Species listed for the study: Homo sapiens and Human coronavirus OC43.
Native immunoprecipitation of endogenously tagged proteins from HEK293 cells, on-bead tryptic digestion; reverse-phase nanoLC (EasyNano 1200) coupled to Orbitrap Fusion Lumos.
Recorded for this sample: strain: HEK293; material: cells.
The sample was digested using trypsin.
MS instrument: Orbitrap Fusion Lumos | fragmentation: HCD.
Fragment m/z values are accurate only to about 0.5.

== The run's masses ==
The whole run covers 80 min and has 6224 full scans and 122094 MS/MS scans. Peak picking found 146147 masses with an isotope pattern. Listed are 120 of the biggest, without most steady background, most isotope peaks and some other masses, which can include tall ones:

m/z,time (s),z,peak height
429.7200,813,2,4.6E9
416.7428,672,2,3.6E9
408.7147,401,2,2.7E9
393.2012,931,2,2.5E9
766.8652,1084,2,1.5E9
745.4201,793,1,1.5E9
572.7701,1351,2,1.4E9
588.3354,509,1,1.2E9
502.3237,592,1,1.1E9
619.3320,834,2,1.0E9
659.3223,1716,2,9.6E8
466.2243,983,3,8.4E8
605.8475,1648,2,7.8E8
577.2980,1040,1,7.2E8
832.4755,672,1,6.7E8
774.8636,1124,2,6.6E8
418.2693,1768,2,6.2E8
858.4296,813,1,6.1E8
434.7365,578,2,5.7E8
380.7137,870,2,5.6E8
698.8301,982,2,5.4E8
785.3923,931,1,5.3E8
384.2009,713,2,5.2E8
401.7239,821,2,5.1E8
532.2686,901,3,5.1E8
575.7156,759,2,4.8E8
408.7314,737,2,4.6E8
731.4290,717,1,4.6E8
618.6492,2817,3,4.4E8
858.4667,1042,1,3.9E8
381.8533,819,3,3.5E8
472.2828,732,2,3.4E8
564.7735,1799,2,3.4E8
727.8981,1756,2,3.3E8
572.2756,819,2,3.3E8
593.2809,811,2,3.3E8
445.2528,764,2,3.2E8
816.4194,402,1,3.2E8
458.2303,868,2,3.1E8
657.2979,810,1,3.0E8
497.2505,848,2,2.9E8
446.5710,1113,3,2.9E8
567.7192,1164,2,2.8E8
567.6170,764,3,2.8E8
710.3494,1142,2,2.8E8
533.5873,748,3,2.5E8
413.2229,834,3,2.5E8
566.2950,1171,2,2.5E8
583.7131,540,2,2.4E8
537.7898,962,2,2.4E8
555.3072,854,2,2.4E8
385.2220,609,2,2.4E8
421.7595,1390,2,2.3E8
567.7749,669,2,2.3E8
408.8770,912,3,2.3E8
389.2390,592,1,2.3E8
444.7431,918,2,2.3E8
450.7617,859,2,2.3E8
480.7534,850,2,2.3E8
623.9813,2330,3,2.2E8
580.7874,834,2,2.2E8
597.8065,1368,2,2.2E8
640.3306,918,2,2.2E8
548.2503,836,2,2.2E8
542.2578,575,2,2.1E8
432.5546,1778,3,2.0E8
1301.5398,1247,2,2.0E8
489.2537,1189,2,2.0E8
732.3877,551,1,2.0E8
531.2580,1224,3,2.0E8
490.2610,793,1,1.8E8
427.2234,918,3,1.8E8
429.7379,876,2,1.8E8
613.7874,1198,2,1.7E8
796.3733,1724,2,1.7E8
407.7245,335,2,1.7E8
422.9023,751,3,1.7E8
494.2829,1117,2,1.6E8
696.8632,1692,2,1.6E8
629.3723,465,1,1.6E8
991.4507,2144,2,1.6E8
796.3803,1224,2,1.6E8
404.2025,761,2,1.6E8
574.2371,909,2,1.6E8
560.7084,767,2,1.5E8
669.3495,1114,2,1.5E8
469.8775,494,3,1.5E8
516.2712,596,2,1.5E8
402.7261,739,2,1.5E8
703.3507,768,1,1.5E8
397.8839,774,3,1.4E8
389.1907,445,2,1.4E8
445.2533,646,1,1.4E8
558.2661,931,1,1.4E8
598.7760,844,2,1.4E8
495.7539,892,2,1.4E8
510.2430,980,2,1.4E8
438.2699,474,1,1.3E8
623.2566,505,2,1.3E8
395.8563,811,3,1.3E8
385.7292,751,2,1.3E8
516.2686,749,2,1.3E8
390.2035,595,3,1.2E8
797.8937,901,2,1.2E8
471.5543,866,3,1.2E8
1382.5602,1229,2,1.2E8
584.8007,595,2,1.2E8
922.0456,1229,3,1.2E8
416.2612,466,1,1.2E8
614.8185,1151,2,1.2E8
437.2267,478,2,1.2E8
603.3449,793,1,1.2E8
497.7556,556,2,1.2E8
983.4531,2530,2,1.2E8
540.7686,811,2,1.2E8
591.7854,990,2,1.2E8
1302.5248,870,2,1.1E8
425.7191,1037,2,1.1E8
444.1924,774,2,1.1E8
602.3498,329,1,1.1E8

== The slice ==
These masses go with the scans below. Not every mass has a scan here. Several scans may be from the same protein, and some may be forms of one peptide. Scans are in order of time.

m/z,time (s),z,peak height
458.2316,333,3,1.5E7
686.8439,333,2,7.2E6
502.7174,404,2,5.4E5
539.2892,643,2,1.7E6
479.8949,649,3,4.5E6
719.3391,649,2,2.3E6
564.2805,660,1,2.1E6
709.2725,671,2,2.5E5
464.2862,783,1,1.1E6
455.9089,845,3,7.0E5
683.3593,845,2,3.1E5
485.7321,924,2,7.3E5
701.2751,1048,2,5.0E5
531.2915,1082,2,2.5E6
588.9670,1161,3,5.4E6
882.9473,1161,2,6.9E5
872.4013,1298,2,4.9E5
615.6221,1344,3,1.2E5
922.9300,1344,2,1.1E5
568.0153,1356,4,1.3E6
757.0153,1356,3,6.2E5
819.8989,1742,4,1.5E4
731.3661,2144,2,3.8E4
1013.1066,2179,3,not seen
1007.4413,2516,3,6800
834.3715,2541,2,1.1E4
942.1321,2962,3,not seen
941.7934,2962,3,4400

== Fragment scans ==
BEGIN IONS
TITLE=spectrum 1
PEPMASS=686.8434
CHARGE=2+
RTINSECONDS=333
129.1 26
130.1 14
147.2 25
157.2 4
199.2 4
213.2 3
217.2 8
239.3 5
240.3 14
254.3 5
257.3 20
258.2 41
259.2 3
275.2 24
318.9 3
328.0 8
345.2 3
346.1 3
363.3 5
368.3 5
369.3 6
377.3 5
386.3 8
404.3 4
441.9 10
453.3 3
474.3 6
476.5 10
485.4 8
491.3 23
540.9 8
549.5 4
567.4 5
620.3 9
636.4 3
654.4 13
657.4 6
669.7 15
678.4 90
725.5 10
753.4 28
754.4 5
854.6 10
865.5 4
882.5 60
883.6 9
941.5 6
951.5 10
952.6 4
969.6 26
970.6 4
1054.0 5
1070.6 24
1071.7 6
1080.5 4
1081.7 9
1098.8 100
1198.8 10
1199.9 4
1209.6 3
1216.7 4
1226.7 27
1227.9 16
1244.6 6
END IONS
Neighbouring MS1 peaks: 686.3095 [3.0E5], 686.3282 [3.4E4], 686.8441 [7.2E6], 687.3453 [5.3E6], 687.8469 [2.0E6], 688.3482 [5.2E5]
Candidate: RPQANSVESEQK
P(correct): 99%
Peak annotations: 129.1 = a1 or y1-H2O, 147.2 = y1, 254.3 = b2, 257.3 = y2-H2O, 258.2 = y2-NH3, 275.2 = y2, 328.0 = b6²⁺, 386.3 = y3-H2O, 404.3 = y3, 441.9 = b8²⁺, 453.3 = b4, 474.3 = y4-NH3, 491.3 = y4, 567.4 = b5, 620.3 = y5, 636.4 = b6-H2O, 654.4 = b6, 725.5 = a7, 753.4 = b7, 754.4 = b7 isotope, 854.6 = a8, 865.5 = b8-NH3, 882.5 = b8, 883.6 = b8 isotope, 941.5 = a9, 951.5 = b9-H2O, 969.6 = b9, 970.6 = b9 isotope, 1070.6 = a10, 1080.5 = b10-H2O, 1209.6 = b11-NH3, 1216.7 = y11, 1226.7 = b11

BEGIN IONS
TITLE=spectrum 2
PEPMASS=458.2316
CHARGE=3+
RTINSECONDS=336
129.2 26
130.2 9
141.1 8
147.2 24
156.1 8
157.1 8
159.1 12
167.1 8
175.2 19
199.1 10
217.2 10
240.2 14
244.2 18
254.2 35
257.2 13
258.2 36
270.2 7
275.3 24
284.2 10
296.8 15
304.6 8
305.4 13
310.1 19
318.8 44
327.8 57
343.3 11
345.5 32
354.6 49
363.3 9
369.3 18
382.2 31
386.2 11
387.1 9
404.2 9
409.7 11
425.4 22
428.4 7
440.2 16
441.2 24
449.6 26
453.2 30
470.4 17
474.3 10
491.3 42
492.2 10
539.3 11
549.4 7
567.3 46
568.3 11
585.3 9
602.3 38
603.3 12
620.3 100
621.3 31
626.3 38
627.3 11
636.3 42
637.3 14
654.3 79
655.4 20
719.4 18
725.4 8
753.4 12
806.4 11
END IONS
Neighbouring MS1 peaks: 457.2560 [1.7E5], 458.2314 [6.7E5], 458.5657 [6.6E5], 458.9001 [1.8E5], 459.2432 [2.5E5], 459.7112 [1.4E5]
The same neutral mass as scan 1, in a different charge state and at about the same time. Recurring here: scan 1's b6, b6²⁺, b7, y1, y2, y3, y4 and y5.
Candidate: RPQANSVESEQK
P(correct): 99%
Peak annotations: 147.2 = y1, 254.2 = b2, 258.2 = y2-NH3, 275.3 = y2, 284.2 = b5²⁺, 318.8 = b6-H2O²⁺, 327.8 = b6²⁺, 382.2 = b3, 386.2 = y3-H2O, 404.2 = y3, 453.2 = b4, 491.3 = y4, 492.2 = y4 isotope, 539.3 = a5, 549.4 = b5-H2O, 567.3 = b5, 568.3 = b5 isotope, 620.3 = y5, 621.3 = y5 isotope, 654.3 = b6, 655.4 = b6 isotope, 719.4 = y6, 753.4 = b7, 806.4 = y7

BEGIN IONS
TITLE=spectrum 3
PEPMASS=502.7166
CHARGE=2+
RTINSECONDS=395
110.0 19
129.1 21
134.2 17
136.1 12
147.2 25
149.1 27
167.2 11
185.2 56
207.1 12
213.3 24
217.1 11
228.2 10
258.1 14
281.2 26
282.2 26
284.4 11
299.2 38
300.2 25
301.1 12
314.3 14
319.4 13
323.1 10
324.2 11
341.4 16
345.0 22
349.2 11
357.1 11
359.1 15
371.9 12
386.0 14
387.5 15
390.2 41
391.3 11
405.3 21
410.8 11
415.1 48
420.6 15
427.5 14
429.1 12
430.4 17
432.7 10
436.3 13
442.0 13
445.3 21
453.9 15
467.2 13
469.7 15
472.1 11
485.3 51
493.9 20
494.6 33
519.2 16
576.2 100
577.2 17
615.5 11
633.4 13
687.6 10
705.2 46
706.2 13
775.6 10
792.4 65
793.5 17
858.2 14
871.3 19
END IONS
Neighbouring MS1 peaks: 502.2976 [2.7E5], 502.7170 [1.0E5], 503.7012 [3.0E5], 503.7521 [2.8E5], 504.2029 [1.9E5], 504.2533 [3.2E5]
Candidate: DPSEGEASGR
P(correct): 99%
Peak annotations: 185.2 = a2, 213.3 = b2, 300.2 = b3, 390.2 = y4, 391.3 = y4 isotope, 429.1 = b4, 445.3 = y9²⁺, 493.9 = precursor-H2O²⁺, 494.6 = precursor-NH3²⁺, 519.2 = y5, 576.2 = y6, 577.2 = y6 isotope, 705.2 = y7, 706.2 = y7 isotope, 792.4 = y8, 793.5 = y8 isotope

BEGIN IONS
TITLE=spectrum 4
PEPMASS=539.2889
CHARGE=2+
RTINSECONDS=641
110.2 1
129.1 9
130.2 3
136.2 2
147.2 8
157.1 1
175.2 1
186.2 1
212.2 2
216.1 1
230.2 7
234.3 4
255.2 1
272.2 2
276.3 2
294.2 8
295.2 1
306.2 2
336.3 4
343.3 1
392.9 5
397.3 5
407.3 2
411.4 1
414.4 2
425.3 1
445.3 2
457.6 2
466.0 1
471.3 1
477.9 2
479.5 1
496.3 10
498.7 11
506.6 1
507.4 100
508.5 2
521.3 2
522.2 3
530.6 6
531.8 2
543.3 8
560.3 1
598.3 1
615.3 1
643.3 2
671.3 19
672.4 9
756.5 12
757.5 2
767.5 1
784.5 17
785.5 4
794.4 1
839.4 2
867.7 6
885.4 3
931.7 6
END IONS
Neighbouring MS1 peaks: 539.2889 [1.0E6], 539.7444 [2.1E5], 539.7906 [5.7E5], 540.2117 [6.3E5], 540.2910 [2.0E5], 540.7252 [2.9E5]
Candidate: RGSLEQIM[+15.9949]K
P(correct): 99%
Peak annotations: 129.1 = a1 or y1-H2O, 147.2 = y1, 294.2 = y2, 336.3 = b6²⁺, 392.9 = b7²⁺, 397.3 = b4-NH3, 414.4 = b4, 543.3 = b5, 671.3 = b6, 672.4 = b6 isotope, 756.5 = a7, 784.5 = b7, 785.5 = b7 isotope

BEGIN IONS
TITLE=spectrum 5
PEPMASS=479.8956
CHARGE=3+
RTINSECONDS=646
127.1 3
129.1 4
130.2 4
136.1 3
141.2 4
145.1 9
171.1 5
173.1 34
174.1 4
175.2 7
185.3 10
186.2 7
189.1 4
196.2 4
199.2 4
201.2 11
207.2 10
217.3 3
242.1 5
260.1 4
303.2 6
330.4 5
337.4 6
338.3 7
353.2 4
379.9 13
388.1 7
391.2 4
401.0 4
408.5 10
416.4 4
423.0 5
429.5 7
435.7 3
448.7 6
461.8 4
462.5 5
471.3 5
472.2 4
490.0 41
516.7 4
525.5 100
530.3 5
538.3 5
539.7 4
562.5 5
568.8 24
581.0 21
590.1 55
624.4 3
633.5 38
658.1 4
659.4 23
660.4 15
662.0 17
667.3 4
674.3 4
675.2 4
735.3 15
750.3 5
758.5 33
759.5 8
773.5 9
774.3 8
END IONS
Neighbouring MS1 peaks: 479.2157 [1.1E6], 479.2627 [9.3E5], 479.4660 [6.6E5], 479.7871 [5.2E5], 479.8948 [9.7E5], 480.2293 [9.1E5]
Candidate: DGSEAYRPGTTQR
P(correct): 99%
Peak annotations: 136.1 = Imm-Y, 145.1 = a2, 173.1 = b2, 175.2 = y1, 242.1 = b3-H2O, 260.1 = b3, 408.5 = y7²⁺, 490.0 = y8²⁺, 525.5 = y9²⁺, 581.0 = y10-H2O²⁺, 590.1 = y10²⁺, 633.5 = y11²⁺, 659.4 = y6, 662.0 = y12²⁺

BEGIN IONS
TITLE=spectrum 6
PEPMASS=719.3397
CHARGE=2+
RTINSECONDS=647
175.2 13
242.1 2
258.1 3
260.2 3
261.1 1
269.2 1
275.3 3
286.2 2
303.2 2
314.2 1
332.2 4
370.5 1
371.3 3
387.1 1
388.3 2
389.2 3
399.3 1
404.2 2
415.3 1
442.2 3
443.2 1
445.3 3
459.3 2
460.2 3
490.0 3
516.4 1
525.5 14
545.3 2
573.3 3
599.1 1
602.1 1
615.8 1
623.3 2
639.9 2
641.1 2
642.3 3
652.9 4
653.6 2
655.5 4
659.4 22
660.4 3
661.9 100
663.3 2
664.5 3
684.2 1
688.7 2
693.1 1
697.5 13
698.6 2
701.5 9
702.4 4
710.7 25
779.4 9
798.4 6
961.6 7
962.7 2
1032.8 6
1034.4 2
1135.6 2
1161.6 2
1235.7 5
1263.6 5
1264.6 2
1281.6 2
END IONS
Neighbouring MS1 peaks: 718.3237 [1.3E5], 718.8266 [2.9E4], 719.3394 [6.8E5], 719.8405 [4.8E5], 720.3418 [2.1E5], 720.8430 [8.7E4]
Same neutral mass as scan 5, in a different charge state and at about the same time. The peaks in common include that scan's b3, y1, y6, y8²⁺, y9²⁺ and y12²⁺.
Candidate: DGSEAYRPGTTQR
P(correct): 99%
Peak annotations: 175.2 = y1, 242.1 = b3-H2O, 260.2 = b3, 286.2 = y2-NH3, 303.2 = y2, 371.3 = b4-H2O, 389.2 = b4, 442.2 = b5-H2O, 443.2 = b5-H2O isotope, 460.2 = b5, 490.0 = y8²⁺, 525.5 = y9²⁺, 623.3 = b6, 642.3 = y6-NH3, 652.9 = y12-H2O²⁺, 659.4 = y6, 660.4 = y6 isotope, 661.9 = y12²⁺, 710.7 = precursor-H2O²⁺, 779.4 = b7, 798.4 = y7-NH3, 961.6 = y8-NH3, 962.7 = y8-NH3 isotope, 1235.7 = a12, 1263.6 = b12, 1264.6 = b12 isotope

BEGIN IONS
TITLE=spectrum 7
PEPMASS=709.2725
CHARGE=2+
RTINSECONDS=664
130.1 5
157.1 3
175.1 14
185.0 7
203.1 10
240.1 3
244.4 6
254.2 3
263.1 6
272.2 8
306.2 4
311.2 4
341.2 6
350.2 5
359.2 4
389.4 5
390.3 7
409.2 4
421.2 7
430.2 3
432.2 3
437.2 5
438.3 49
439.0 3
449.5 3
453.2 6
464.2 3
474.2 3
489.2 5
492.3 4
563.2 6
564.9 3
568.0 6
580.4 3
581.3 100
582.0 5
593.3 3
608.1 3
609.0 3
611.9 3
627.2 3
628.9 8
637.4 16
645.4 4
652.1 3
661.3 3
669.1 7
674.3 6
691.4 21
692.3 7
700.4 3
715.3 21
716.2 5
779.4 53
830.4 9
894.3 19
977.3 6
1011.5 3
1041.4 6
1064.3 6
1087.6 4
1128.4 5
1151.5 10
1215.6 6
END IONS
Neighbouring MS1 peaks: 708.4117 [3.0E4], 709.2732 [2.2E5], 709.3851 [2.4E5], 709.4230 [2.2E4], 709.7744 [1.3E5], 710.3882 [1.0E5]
Candidate: TTSSM[+15.9949]DPNDM[+15.9949]MR
P(correct): 85%
Other possibilities: TTSSM[+15.9949]DPNDMM[+15.9949]R (15%)
Peak annotations under the best match: 157.1 = y1-H2O, 175.1 = y1 or a2, 185.0 = b2-H2O, 203.1 = b2, 272.2 = b3-H2O, 306.2 = y2, 359.2 = b4-H2O, 390.3 = y6²⁺, 453.2 = y3, 779.4 = y6, 894.3 = y7, 1041.4 = y8, 1128.4 = y9, 1215.6 = y10

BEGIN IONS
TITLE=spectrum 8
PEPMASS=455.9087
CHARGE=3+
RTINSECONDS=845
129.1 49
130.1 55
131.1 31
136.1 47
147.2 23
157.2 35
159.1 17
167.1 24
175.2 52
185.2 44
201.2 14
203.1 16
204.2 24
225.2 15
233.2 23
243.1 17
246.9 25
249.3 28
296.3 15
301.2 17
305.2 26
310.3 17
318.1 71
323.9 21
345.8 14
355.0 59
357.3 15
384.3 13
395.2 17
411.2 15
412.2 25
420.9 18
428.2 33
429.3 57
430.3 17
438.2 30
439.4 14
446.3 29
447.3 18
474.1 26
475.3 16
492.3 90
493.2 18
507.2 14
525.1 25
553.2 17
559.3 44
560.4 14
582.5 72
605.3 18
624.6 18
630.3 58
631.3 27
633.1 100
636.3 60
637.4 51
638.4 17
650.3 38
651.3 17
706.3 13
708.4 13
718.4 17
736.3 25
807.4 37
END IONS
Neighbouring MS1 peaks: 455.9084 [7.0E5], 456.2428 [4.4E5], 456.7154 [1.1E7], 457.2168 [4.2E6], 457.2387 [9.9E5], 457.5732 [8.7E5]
Candidate: TTDRYVALQNGK
P(correct): 99%
Peak annotations: 129.1 = y1-H2O, 136.1 = Imm-Y, 147.2 = y1, 175.2 = a2, 203.1 = b2, 204.2 = y2, 318.1 = y3 or b3, 428.2 = y4-H2O, 446.3 = y4, 474.1 = b4, 525.1 = y9²⁺ or b9²⁺, 559.3 = y5, 560.4 = y5 isotope, 582.5 = y10²⁺, 630.3 = y6, 631.3 = y6 isotope, 633.1 = y11²⁺, 736.3 = b6, 807.4 = b7

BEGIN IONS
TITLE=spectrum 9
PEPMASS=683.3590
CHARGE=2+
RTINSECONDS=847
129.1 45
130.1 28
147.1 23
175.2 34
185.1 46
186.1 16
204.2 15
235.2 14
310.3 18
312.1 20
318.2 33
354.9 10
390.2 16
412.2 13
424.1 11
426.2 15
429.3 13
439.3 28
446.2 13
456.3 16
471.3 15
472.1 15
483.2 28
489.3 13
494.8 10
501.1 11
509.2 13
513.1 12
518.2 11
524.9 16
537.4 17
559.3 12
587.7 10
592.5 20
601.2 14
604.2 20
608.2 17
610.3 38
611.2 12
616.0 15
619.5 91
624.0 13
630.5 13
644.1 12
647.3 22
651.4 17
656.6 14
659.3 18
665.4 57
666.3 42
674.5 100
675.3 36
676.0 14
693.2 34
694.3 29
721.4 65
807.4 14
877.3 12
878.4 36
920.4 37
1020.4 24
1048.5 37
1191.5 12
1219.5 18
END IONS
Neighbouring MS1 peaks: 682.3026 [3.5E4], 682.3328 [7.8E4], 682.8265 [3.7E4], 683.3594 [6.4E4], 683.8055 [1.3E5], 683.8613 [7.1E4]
Same neutral mass as scan 8, at another charge and at about the same time. The peaks in common include scan 8's b7, y1, y2, y4, y5 and y6.
Candidate: TTDRYVALQNGK
P(correct): 99%
Peak annotations: 129.1 = y1-H2O, 147.1 = y1, 175.2 = a2, 185.1 = b2-H2O, 204.2 = y2, 318.2 = y3 or b3, 429.3 = y4-NH3, 446.2 = y4, 456.3 = b4-H2O, 524.9 = y9²⁺ or b9²⁺, 559.3 = y5, 610.3 = b11²⁺, 630.5 = y6, 674.5 = precursor-H2O²⁺, 807.4 = b7, 920.4 = b8, 1048.5 = y9 or b9, 1219.5 = b11

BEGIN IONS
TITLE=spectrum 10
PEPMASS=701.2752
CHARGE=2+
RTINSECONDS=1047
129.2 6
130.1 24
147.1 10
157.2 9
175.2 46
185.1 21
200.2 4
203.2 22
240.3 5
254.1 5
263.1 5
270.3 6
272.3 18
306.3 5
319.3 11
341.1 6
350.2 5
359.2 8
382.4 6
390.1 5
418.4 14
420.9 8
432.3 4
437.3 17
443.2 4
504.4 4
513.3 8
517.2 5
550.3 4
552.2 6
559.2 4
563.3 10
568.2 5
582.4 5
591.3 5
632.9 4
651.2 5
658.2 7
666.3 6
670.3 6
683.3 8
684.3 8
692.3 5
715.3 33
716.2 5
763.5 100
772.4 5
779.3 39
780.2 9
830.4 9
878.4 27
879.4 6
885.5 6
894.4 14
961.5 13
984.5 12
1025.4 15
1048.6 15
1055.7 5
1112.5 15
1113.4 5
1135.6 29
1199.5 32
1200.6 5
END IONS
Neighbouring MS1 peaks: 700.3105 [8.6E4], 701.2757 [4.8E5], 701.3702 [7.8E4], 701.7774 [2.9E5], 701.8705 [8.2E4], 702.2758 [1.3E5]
Compared with scan 7, the neutral mass is about 15.99 Da lighter. The peaks in common include scan 7's b2 and y2. Shifted by that mass, divided by the ion's charge: that scan's y3 to 437.3, y6 to 763.5, y6²⁺ to 382.4, y7 to 878.4, y8 to 1025.4.
Candidate: TTSSM[+15.9949]DPNDMMR
P(correct): 95%
Peak annotations: 157.2 = y1-H2O, 175.2 = y1 or a2, 185.1 = b2-H2O, 203.2 = b2, 272.3 = b3-H2O, 306.3 = y2, 359.2 = b4-H2O, 382.4 = y6²⁺, 437.3 = y3, 513.3 = y8²⁺, 552.2 = y4, 666.3 = y5, 692.3 = precursor-H2O²⁺, 763.5 = y6, 878.4 = y7, 879.4 = y7 isotope, 1025.4 = y8, 1112.5 = y9, 1113.4 = y9 isotope, 1199.5 = y10, 1200.6 = y10 isotope

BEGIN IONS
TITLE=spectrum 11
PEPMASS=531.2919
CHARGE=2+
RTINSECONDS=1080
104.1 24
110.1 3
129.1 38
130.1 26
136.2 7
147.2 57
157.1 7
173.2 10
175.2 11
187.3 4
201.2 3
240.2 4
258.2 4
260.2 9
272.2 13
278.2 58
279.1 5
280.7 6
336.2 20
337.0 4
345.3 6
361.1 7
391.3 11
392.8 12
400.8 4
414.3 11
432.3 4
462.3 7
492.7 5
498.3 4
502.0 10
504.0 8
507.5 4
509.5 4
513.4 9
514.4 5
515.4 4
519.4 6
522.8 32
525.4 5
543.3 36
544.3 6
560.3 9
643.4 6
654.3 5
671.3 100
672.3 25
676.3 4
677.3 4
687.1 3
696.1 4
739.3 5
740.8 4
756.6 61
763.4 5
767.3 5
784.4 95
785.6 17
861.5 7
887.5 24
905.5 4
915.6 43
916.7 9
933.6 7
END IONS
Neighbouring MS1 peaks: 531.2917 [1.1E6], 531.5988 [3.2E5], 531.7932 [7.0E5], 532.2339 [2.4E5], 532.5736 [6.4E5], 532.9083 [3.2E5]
Relative to scan 4, the neutral mass is about 15.99 Da lighter. The peaks in common include that scan's b4, b5, b6, b6²⁺, b7, b7²⁺ and y1. Shifted by that mass: that scan's y2 to 278.2.
Candidate: RGSLEQIMK
P(correct): 99%
Peak annotations: 104.1 = Imm-M, 129.1 = a1, 147.2 = y1, 260.2 = y2-H2O or y4²⁺, 272.2 = b5²⁺, 278.2 = y2, 336.2 = b6²⁺, 391.3 = y3, 392.8 = b7²⁺, 414.3 = b4, 519.4 = y4, 525.4 = b5-H2O, 543.3 = b5, 544.3 = b5 isotope, 643.4 = a6, 654.3 = b6-NH3, 671.3 = b6, 672.3 = b6 isotope, 784.4 = b7, 887.5 = y8-H2O or a8, 905.5 = y8, 915.6 = b8, 916.7 = b8 isotope

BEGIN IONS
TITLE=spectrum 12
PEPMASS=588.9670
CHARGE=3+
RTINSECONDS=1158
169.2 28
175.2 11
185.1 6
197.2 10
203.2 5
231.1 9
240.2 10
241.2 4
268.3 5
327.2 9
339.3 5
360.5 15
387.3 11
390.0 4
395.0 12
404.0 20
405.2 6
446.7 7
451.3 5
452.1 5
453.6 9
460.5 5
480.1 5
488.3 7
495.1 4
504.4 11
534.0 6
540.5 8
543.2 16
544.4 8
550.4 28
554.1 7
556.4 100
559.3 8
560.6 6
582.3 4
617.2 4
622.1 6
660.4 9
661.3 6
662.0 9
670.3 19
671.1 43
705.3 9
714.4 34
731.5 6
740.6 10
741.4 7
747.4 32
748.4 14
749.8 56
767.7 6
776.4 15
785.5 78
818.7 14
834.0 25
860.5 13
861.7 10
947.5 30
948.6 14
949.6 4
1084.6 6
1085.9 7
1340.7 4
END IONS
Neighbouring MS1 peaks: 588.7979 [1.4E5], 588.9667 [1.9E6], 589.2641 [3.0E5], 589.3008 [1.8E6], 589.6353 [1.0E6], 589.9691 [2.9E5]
Candidate: VPAASPSAHSISTATPDR
P(correct): 99%
Peak annotations: 169.2 = a2, 175.2 = y1, 197.2 = b2, 240.2 = a3, 268.3 = b3, 339.3 = b4, 387.3 = y3, 453.6 = b10²⁺, 488.3 = y4, 534.0 = y10-H2O²⁺, 543.2 = y10²⁺, 556.4 = y17³⁺, 559.3 = y5, 622.1 = y12²⁺, 660.4 = y6, 670.3 = y13²⁺, 705.3 = y14-NH3²⁺ or y14-H2O²⁺, 740.6 = y15-H2O²⁺, 747.4 = y7, 748.4 = y7 isotope, 749.8 = y15²⁺, 860.5 = y8, 947.5 = y9, 948.6 = y9 isotope, 1084.6 = y10

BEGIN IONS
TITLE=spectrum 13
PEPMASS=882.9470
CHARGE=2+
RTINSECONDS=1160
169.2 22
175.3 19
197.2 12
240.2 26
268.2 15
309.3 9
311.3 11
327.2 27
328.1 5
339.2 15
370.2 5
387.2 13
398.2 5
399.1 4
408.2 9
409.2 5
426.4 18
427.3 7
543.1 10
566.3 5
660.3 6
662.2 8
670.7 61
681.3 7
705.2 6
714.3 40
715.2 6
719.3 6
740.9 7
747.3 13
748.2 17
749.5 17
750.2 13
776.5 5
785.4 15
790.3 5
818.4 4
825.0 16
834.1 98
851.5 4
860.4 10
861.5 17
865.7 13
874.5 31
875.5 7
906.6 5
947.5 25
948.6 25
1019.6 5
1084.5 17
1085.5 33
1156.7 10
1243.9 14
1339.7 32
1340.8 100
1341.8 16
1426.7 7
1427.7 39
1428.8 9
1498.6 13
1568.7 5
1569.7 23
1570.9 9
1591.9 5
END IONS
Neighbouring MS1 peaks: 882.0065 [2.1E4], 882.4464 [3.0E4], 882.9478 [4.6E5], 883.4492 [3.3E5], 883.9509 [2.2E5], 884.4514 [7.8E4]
The same neutral mass as scan 12, at another charge and at about the same time. Shared peaks include scan 12's y6, y7, y8, y9, y10, y10²⁺, y13²⁺ and y15²⁺.
Candidate: VPAASPSAHSISTATPDR
P(correct): 99%
Peak annotations: 169.2 = a2, 175.3 = y1, 197.2 = b2, 240.2 = a3, 268.2 = b3, 311.3 = a4, 339.2 = b4, 370.2 = y3-NH3, 387.2 = y3, 398.2 = a5, 408.2 = b5-H2O, 426.4 = b5, 427.3 = b5 isotope, 543.1 = y10²⁺, 660.3 = y6, 670.7 = y13²⁺, 681.3 = b8, 714.3 = y14²⁺, 747.3 = y7, 749.5 = y15²⁺, 818.4 = b9, 860.4 = y8, 947.5 = y9, 1084.5 = y10, 1339.7 = y13, 1426.7 = y14, 1568.7 = y16

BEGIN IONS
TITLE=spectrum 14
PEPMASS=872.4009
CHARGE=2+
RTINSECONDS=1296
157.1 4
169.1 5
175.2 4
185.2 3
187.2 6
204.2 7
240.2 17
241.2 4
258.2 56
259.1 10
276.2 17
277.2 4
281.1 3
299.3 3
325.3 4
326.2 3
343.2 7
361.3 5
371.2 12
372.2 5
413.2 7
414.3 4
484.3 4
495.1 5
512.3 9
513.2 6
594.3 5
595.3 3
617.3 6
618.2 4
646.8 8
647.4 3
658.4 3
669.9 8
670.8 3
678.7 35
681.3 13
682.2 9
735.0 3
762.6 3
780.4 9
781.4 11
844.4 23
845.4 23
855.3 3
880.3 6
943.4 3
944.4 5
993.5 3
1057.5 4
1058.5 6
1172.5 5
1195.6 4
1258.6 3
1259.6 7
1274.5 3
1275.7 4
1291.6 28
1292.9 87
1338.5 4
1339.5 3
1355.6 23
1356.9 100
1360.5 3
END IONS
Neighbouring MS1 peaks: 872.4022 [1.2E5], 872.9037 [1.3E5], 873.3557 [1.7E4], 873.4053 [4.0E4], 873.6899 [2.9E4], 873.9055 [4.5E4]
Candidate: SSTIPSNNVYSGGSM[+15.9949]AR
P(correct): 99%
Peak annotations: 258.2 = b3-H2O, 276.2 = b3, 361.3 = a4, 371.2 = b4-H2O, 594.3 = y6, 678.7 = y13²⁺, 681.3 = y7, 735.0 = y14²⁺, 844.4 = y8, 943.4 = y9, 1057.5 = y10, 1258.6 = y12, 1355.6 = y13

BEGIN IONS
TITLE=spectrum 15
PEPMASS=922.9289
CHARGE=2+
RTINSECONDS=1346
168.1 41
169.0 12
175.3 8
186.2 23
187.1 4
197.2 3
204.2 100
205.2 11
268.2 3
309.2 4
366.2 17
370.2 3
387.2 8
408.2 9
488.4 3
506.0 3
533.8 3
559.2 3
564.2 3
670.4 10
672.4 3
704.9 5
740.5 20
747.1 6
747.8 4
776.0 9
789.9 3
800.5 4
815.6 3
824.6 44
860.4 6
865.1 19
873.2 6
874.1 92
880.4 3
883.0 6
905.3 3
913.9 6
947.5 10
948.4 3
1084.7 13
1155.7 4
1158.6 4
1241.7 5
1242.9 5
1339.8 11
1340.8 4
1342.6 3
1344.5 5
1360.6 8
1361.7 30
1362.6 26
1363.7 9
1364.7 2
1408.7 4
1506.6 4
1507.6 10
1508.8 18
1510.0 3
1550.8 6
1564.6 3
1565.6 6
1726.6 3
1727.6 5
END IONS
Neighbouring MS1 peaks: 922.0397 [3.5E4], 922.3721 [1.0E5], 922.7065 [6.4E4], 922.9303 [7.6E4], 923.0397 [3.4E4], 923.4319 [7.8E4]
Compared with scan 13, this peptide measures about 79.96 Da heavier. The peaks in common include scan 13's b2, b3, y1, y3, y8, y9, y10 and y13. Shifted by that mass: scan 13's y14 to 1506.6.
Candidate: VPAAS[+79.9663]PSAHSISTATPDR
P(correct): 99%
Peak annotations: 175.3 = y1, 197.2 = b2, 268.2 = b3, 387.2 = y3, 408.2 = b5-H3PO4, 488.4 = y4, 533.8 = y10-H2O²⁺, 670.4 = y13²⁺ or b14-H2O²⁺, 672.4 = b7-H2O, 704.9 = y14-H3PO4²⁺, 740.5 = y15-H3PO4²⁺, 776.0 = y16-H3PO4²⁺, 800.5 = b9-H3PO4, 824.6 = y17-H3PO4²⁺, 860.4 = y8, 874.1 = precursor-H3PO4²⁺, 880.4 = b9-H2O, 913.9 = precursor-H2O²⁺, 947.5 = y9, 948.4 = y9 isotope, 1084.7 = y10, 1155.7 = y11, 1339.8 = y13, 1340.8 = y13 isotope, 1408.7 = y14-H3PO4, 1506.6 = y14, 1550.8 = y16-H3PO4

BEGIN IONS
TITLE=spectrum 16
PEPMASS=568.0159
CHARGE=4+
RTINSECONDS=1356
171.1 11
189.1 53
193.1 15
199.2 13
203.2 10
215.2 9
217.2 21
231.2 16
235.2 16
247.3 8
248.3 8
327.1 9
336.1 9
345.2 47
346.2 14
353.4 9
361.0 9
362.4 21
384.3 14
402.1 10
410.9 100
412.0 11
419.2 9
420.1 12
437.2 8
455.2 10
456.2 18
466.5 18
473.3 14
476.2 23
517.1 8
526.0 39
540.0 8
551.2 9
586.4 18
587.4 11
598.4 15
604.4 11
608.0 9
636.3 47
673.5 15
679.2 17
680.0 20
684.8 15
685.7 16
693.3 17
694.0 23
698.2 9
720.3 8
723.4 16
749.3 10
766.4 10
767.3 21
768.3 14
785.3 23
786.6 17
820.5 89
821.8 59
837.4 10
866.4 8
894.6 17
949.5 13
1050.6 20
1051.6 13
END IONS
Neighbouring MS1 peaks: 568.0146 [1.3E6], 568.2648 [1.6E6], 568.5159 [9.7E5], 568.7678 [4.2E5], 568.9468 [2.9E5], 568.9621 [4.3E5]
Candidate: DTENHTSVDGYTEPHIQPTK
P(correct): 99%
Peak annotations: 189.1 = a2, 217.2 = b2, 345.2 = y3, 362.4 = y6²⁺, 410.9 = y7²⁺, 455.2 = y4-H2O, 456.2 = y4-NH3, 473.3 = y4, 517.1 = y9-H2O²⁺, 526.0 = y9²⁺, 586.4 = y5, 636.3 = y11²⁺, 693.3 = y12²⁺, 698.2 = b6, 723.4 = y6, 767.3 = b7-H2O, 785.3 = b7, 786.6 = y14²⁺, 820.5 = y7, 866.4 = b8-H2O, 949.5 = y8, 1050.6 = y9, 1051.6 = y9 isotope

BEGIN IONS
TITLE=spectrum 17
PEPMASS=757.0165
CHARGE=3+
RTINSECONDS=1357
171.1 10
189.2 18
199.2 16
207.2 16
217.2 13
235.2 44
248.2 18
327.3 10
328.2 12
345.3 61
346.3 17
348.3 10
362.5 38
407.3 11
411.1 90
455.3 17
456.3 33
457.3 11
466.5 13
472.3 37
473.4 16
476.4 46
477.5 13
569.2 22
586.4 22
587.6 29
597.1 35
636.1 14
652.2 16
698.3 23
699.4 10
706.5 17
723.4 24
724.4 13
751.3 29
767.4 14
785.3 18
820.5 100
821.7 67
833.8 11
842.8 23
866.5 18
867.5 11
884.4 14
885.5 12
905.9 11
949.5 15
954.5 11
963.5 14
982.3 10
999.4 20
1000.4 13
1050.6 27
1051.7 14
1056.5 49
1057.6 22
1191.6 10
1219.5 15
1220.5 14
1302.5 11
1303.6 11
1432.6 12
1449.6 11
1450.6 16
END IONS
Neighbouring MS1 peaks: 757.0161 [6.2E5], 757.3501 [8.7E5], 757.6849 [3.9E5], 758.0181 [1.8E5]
The same neutral mass as scan 16, in a different charge state and at about the same time. Recurring here: scan 16's y5, y6, y6²⁺, y7, y7²⁺, y8, y9 and y11²⁺.
Candidate: DTENHTSVDGYTEPHIQPTK
P(correct): 99%
Peak annotations: 189.2 = a2, 199.2 = b2-H2O, 217.2 = b2, 248.2 = y2, 327.3 = y3-H2O, 328.2 = y3-NH3 or b3-H2O, 345.3 = y3, 362.5 = y6²⁺, 411.1 = y7²⁺, 455.3 = y4-H2O, 456.3 = y4-NH3, 457.3 = y4-NH3 isotope, 569.2 = a5, 586.4 = y5, 597.1 = b5, 636.1 = y11²⁺, 698.3 = b6, 699.4 = b6 isotope, 723.4 = y6, 724.4 = y6 isotope, 751.3 = precursor-H2O³⁺, 767.4 = b7-H2O, 785.3 = b7, 820.5 = y7, 821.7 = y7 isotope, 842.8 = b15²⁺, 866.5 = b8-H2O, 867.5 = b8-H2O isotope, 884.4 = b8, 905.9 = y16²⁺, 949.5 = y8, 982.3 = b9-NH3, 999.4 = b9, 1000.4 = b9 isotope, 1050.6 = y9, 1051.7 = y9 isotope, 1056.5 = b10, 1057.6 = b10 isotope, 1219.5 = b11, 1220.5 = b11 isotope, 1302.5 = b12-H2O, 1432.6 = b13-NH3, 1449.6 = b13

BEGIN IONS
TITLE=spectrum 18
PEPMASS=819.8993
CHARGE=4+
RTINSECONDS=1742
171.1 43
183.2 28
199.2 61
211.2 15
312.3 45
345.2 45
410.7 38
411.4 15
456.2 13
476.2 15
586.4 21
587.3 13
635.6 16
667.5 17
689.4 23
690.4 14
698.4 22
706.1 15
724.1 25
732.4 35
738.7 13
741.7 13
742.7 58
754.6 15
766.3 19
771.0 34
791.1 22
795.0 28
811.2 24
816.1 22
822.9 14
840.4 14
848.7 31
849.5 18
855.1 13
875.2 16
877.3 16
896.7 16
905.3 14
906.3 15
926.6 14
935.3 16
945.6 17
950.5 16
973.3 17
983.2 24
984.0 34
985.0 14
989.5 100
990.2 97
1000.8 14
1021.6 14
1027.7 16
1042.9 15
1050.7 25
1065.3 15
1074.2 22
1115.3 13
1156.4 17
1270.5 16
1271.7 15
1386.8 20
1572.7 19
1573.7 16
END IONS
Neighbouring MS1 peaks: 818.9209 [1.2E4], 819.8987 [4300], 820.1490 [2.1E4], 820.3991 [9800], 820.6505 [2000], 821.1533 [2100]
Against scan 16, this peptide measures about 1007.53 Da heavier. The peaks in common include scan 16's y3, y5, y7²⁺ and y9.
Candidate: TPLPTVNERDTENHTSVDGYTEPHIQPTK
P(correct): 90%
Peak annotations: 171.1 = a2, 199.2 = b2, 312.3 = b3, 345.2 = y3, 410.7 = y7²⁺, 586.4 = y5, 989.5 = y26³⁺, 1050.7 = y9

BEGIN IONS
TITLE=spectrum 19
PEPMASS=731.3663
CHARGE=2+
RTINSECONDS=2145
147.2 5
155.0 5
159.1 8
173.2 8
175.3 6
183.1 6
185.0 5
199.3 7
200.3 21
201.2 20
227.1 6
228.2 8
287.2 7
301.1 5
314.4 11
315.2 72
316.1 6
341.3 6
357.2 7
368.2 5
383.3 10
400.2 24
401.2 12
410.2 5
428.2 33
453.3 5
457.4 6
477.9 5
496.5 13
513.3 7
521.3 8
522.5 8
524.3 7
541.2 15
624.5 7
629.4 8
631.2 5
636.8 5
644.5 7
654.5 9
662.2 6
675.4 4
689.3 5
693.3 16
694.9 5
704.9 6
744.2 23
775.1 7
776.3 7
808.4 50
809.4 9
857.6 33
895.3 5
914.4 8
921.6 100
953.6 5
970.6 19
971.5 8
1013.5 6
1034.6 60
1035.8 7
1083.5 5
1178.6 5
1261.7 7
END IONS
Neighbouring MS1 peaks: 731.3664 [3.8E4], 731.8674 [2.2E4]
Candidate: AENLLLDGDM[+15.9949]NIK
P(correct): 99%
Peak annotations: 147.2 = y1, 173.2 = a2, 183.1 = b2-H2O, 287.2 = a3, 315.2 = b3, 357.2 = y3-NH3, 400.2 = a4, 410.2 = b4-H2O, 428.2 = b4, 513.3 = a5, 521.3 = y4, 524.3 = b5-NH3, 541.2 = b5, 654.5 = b6, 675.4 = y6-H2O, 693.3 = y6, 808.4 = y7, 921.6 = y8, 1034.6 = y9, 1035.8 = y9 isotope, 1261.7 = y11

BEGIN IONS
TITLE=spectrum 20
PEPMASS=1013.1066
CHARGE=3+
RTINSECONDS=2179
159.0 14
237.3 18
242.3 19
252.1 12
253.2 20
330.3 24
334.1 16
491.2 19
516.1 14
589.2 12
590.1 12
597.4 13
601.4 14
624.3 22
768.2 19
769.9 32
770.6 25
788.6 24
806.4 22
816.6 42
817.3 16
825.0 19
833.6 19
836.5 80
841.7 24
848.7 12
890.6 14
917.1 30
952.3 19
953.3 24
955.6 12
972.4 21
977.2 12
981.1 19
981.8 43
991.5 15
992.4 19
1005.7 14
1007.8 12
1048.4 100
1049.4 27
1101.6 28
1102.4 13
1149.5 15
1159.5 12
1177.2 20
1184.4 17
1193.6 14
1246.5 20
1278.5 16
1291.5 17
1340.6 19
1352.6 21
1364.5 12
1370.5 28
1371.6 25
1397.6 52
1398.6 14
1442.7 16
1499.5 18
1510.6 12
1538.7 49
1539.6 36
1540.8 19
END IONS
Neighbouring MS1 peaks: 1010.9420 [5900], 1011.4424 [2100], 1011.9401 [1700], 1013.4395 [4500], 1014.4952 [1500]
Candidate: WM[+15.9949]N[+0.9840]VGHEEEELKPYTEPDPDFNDTK
P(correct): 65%
Other possibilities: WM[+15.9949]NVGHEEEELKPYTEPDPDFNDTK picked at isotope +1 (5%)
Peak annotations under the best match: 334.1 = b2, 589.2 = y10²⁺, 624.3 = y5, 769.9 = y13²⁺, 836.5 = y7, 890.6 = y15²⁺, 972.4 = a8, 1048.4 = y9, 1049.4 = y9 isotope, 1101.6 = b18²⁺, 1159.5 = y10-H2O, 1278.5 = y11, 1352.6 = y23²⁺, 1499.5 = b12, 1538.7 = y13, 1539.6 = y13 isotope

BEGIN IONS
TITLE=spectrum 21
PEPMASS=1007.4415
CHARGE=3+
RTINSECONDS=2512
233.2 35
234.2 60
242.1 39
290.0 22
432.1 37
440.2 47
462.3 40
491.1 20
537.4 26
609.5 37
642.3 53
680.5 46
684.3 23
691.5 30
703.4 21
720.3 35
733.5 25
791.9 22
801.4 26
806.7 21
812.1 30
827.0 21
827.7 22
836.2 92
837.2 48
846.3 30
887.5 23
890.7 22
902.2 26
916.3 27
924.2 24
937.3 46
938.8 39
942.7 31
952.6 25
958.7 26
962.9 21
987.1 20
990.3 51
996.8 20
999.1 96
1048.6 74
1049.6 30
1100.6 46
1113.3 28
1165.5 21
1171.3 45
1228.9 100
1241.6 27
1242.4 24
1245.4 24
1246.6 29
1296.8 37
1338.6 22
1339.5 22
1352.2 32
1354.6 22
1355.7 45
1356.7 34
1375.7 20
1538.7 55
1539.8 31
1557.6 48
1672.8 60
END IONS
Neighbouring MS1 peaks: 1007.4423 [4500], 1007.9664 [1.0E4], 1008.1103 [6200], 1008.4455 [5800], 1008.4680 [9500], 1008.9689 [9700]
Candidate: WMNVGHEEEELKPYTEPDPDFNDTK
P(correct): 90%
Peak annotations: 432.1 = b3, 812.1 = y20³⁺, 836.2 = y7, 837.2 = y7 isotope, 890.7 = y15²⁺, 987.1 = b16²⁺, 1048.6 = y9, 1049.6 = y9 isotope, 1241.6 = b10, 1245.4 = y21²⁺, 1352.2 = y23²⁺, 1354.6 = b11, 1538.7 = y13, 1539.8 = y13 isotope

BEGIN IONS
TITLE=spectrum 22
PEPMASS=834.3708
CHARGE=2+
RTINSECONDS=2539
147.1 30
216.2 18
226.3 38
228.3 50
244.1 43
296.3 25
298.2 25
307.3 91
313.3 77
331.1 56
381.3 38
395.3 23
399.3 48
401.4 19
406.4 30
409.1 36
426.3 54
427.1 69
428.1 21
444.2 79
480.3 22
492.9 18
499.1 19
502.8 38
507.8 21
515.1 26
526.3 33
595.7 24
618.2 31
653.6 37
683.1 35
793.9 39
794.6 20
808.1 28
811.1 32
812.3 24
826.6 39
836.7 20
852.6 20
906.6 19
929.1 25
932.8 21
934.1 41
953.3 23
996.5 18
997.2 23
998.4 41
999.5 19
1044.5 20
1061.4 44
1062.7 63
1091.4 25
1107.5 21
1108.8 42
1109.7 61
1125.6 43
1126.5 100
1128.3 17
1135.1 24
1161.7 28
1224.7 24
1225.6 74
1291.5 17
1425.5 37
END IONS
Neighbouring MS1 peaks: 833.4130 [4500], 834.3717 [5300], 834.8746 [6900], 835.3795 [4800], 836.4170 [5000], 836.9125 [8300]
Candidate: QDSLVQWEM[+15.9949]EVC[+57.0215]K
P(correct): 99%
Peak annotations: 147.1 = y1, 216.2 = a2, 244.1 = b2, 307.3 = y2, 331.1 = b3, 406.4 = y3 or y6²⁺, 426.3 = b4-H2O, 427.1 = b4-NH3, 428.1 = b4-NH3 isotope, 444.2 = b4, 499.1 = y7²⁺, 526.3 = b5-NH3, 811.1 = y6, 997.2 = y7, 1107.5 = y8-H2O, 1125.6 = y8, 1224.7 = y9

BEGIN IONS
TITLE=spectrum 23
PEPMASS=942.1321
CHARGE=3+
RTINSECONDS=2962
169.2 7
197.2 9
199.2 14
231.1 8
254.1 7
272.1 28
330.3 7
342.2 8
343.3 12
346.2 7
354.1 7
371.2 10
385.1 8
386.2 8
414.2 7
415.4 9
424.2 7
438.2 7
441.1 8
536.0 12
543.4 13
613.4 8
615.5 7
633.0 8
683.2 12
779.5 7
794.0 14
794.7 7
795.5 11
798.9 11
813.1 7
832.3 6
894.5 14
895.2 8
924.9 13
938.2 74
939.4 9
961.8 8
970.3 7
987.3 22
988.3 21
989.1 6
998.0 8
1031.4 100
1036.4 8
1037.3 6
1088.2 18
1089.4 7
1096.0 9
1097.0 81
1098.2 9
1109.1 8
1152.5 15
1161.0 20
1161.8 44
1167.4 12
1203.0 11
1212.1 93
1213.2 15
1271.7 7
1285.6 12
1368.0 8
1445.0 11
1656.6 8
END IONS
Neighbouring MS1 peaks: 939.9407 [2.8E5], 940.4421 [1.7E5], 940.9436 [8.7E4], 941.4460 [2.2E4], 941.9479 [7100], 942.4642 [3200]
Candidate: unknown

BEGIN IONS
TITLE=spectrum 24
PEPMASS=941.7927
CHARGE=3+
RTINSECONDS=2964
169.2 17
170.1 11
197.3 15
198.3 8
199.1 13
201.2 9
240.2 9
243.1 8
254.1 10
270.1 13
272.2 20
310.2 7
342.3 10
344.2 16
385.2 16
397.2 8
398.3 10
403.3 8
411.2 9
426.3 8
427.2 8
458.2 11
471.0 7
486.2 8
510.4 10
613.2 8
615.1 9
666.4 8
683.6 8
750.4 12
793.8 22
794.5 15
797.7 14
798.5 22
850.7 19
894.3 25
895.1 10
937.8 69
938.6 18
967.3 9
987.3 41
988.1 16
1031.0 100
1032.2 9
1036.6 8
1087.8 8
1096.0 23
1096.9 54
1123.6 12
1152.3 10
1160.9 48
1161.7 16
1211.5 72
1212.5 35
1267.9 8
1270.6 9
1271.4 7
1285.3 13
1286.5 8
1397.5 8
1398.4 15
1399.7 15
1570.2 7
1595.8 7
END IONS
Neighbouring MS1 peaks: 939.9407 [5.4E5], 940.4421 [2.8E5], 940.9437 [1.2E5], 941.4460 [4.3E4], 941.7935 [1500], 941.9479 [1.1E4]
Candidate: DSSLTEMSVSSISSAGSSVASAVPSARPR
P(correct): 99%
Peak annotations: 254.1 = y2-H2O, 272.2 = y2, 342.3 = y6²⁺, 385.2 = b4-H2O, 403.3 = b4, 411.2 = y3-NH3, 426.3 = b8²⁺, 427.2 = y8²⁺, 471.0 = y9²⁺, 486.2 = b5-H2O, 615.1 = b6-H2O, 666.4 = y6-NH3, 683.6 = y6, 750.4 = y16²⁺, 793.8 = y17²⁺, 850.7 = y18²⁺, 894.3 = y19²⁺, 937.8 = y20²⁺, 987.3 = y21²⁺, 1031.0 = y22²⁺, 1096.0 = y23²⁺, 1160.9 = y24²⁺, 1211.5 = y25²⁺

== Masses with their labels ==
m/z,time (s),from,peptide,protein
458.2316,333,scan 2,RPQANSVESEQK,MARK1
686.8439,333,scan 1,RPQANSVESEQK,MARK1
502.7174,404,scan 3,DPSEGEASGR,MARK1
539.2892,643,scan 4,RGSLEQIM[+15.9949]K,MARK1
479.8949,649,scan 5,DGSEAYRPGTTQR,MARK1
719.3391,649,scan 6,DGSEAYRPGTTQR,MARK1
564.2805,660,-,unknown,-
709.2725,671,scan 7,TTSSM[+15.9949]DPNDM[+15.9949]MR (site uncertain),MARK1
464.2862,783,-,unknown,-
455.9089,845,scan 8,TTDRYVALQNGK,MARK1
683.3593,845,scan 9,TTDRYVALQNGK,MARK1
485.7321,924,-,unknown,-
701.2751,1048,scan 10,TTSSM[+15.9949]DPNDMMR,MARK1
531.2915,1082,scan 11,RGSLEQIMK,MARK1
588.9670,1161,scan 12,VPAASPSAHSISTATPDR,MARK1
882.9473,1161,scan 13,VPAASPSAHSISTATPDR,MARK1
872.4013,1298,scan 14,SSTIPSNNVYSGGSM[+15.9949]AR,MARK1
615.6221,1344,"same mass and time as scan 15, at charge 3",VPAAS[+79.9663]PSAHSISTATPDR,MARK1
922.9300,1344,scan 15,VPAAS[+79.9663]PSAHSISTATPDR,MARK1
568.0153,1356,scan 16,DTENHTSVDGYTEPHIQPTK,MARK1
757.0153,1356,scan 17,DTENHTSVDGYTEPHIQPTK,MARK1
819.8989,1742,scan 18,TPLPTVNERDTENHTSVDGYTEPHIQPTK,MARK1
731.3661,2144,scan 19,AENLLLDGDM[+15.9949]NIK,MARK1
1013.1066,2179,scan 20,WM[+15.9949]N[+0.9840]VGHEEEELKPYTEPDPDFNDTK (uncertain),"MARK1, if the peptide is right"
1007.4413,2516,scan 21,WMNVGHEEEELKPYTEPDPDFNDTK,MARK1
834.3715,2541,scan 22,QDSLVQWEM[+15.9949]EVC[+57.0215]K,MARK1
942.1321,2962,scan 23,unknown,-
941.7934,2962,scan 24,DSSLTEMSVSSISSAGSSVASAVPSARPR,MARK1

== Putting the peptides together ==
- Scans 1, 2, 3, 4, 5, 6, 7, 8, 9, 10, 11, 12, 13, 14, 15, 16, 17, 18, 19, 21, 22 and 24: 14 peptides of Serine/threonine-protein kinase MARK1 (MARK1, Q9P0L2). These scans cover residues 5-33, 185-197, 299-307, 310-334, 439-450, 485-501, 510-550, 571-601, 664-673, 708-719 and 749-761 of its 795 residues. Scan 20 may belong here too.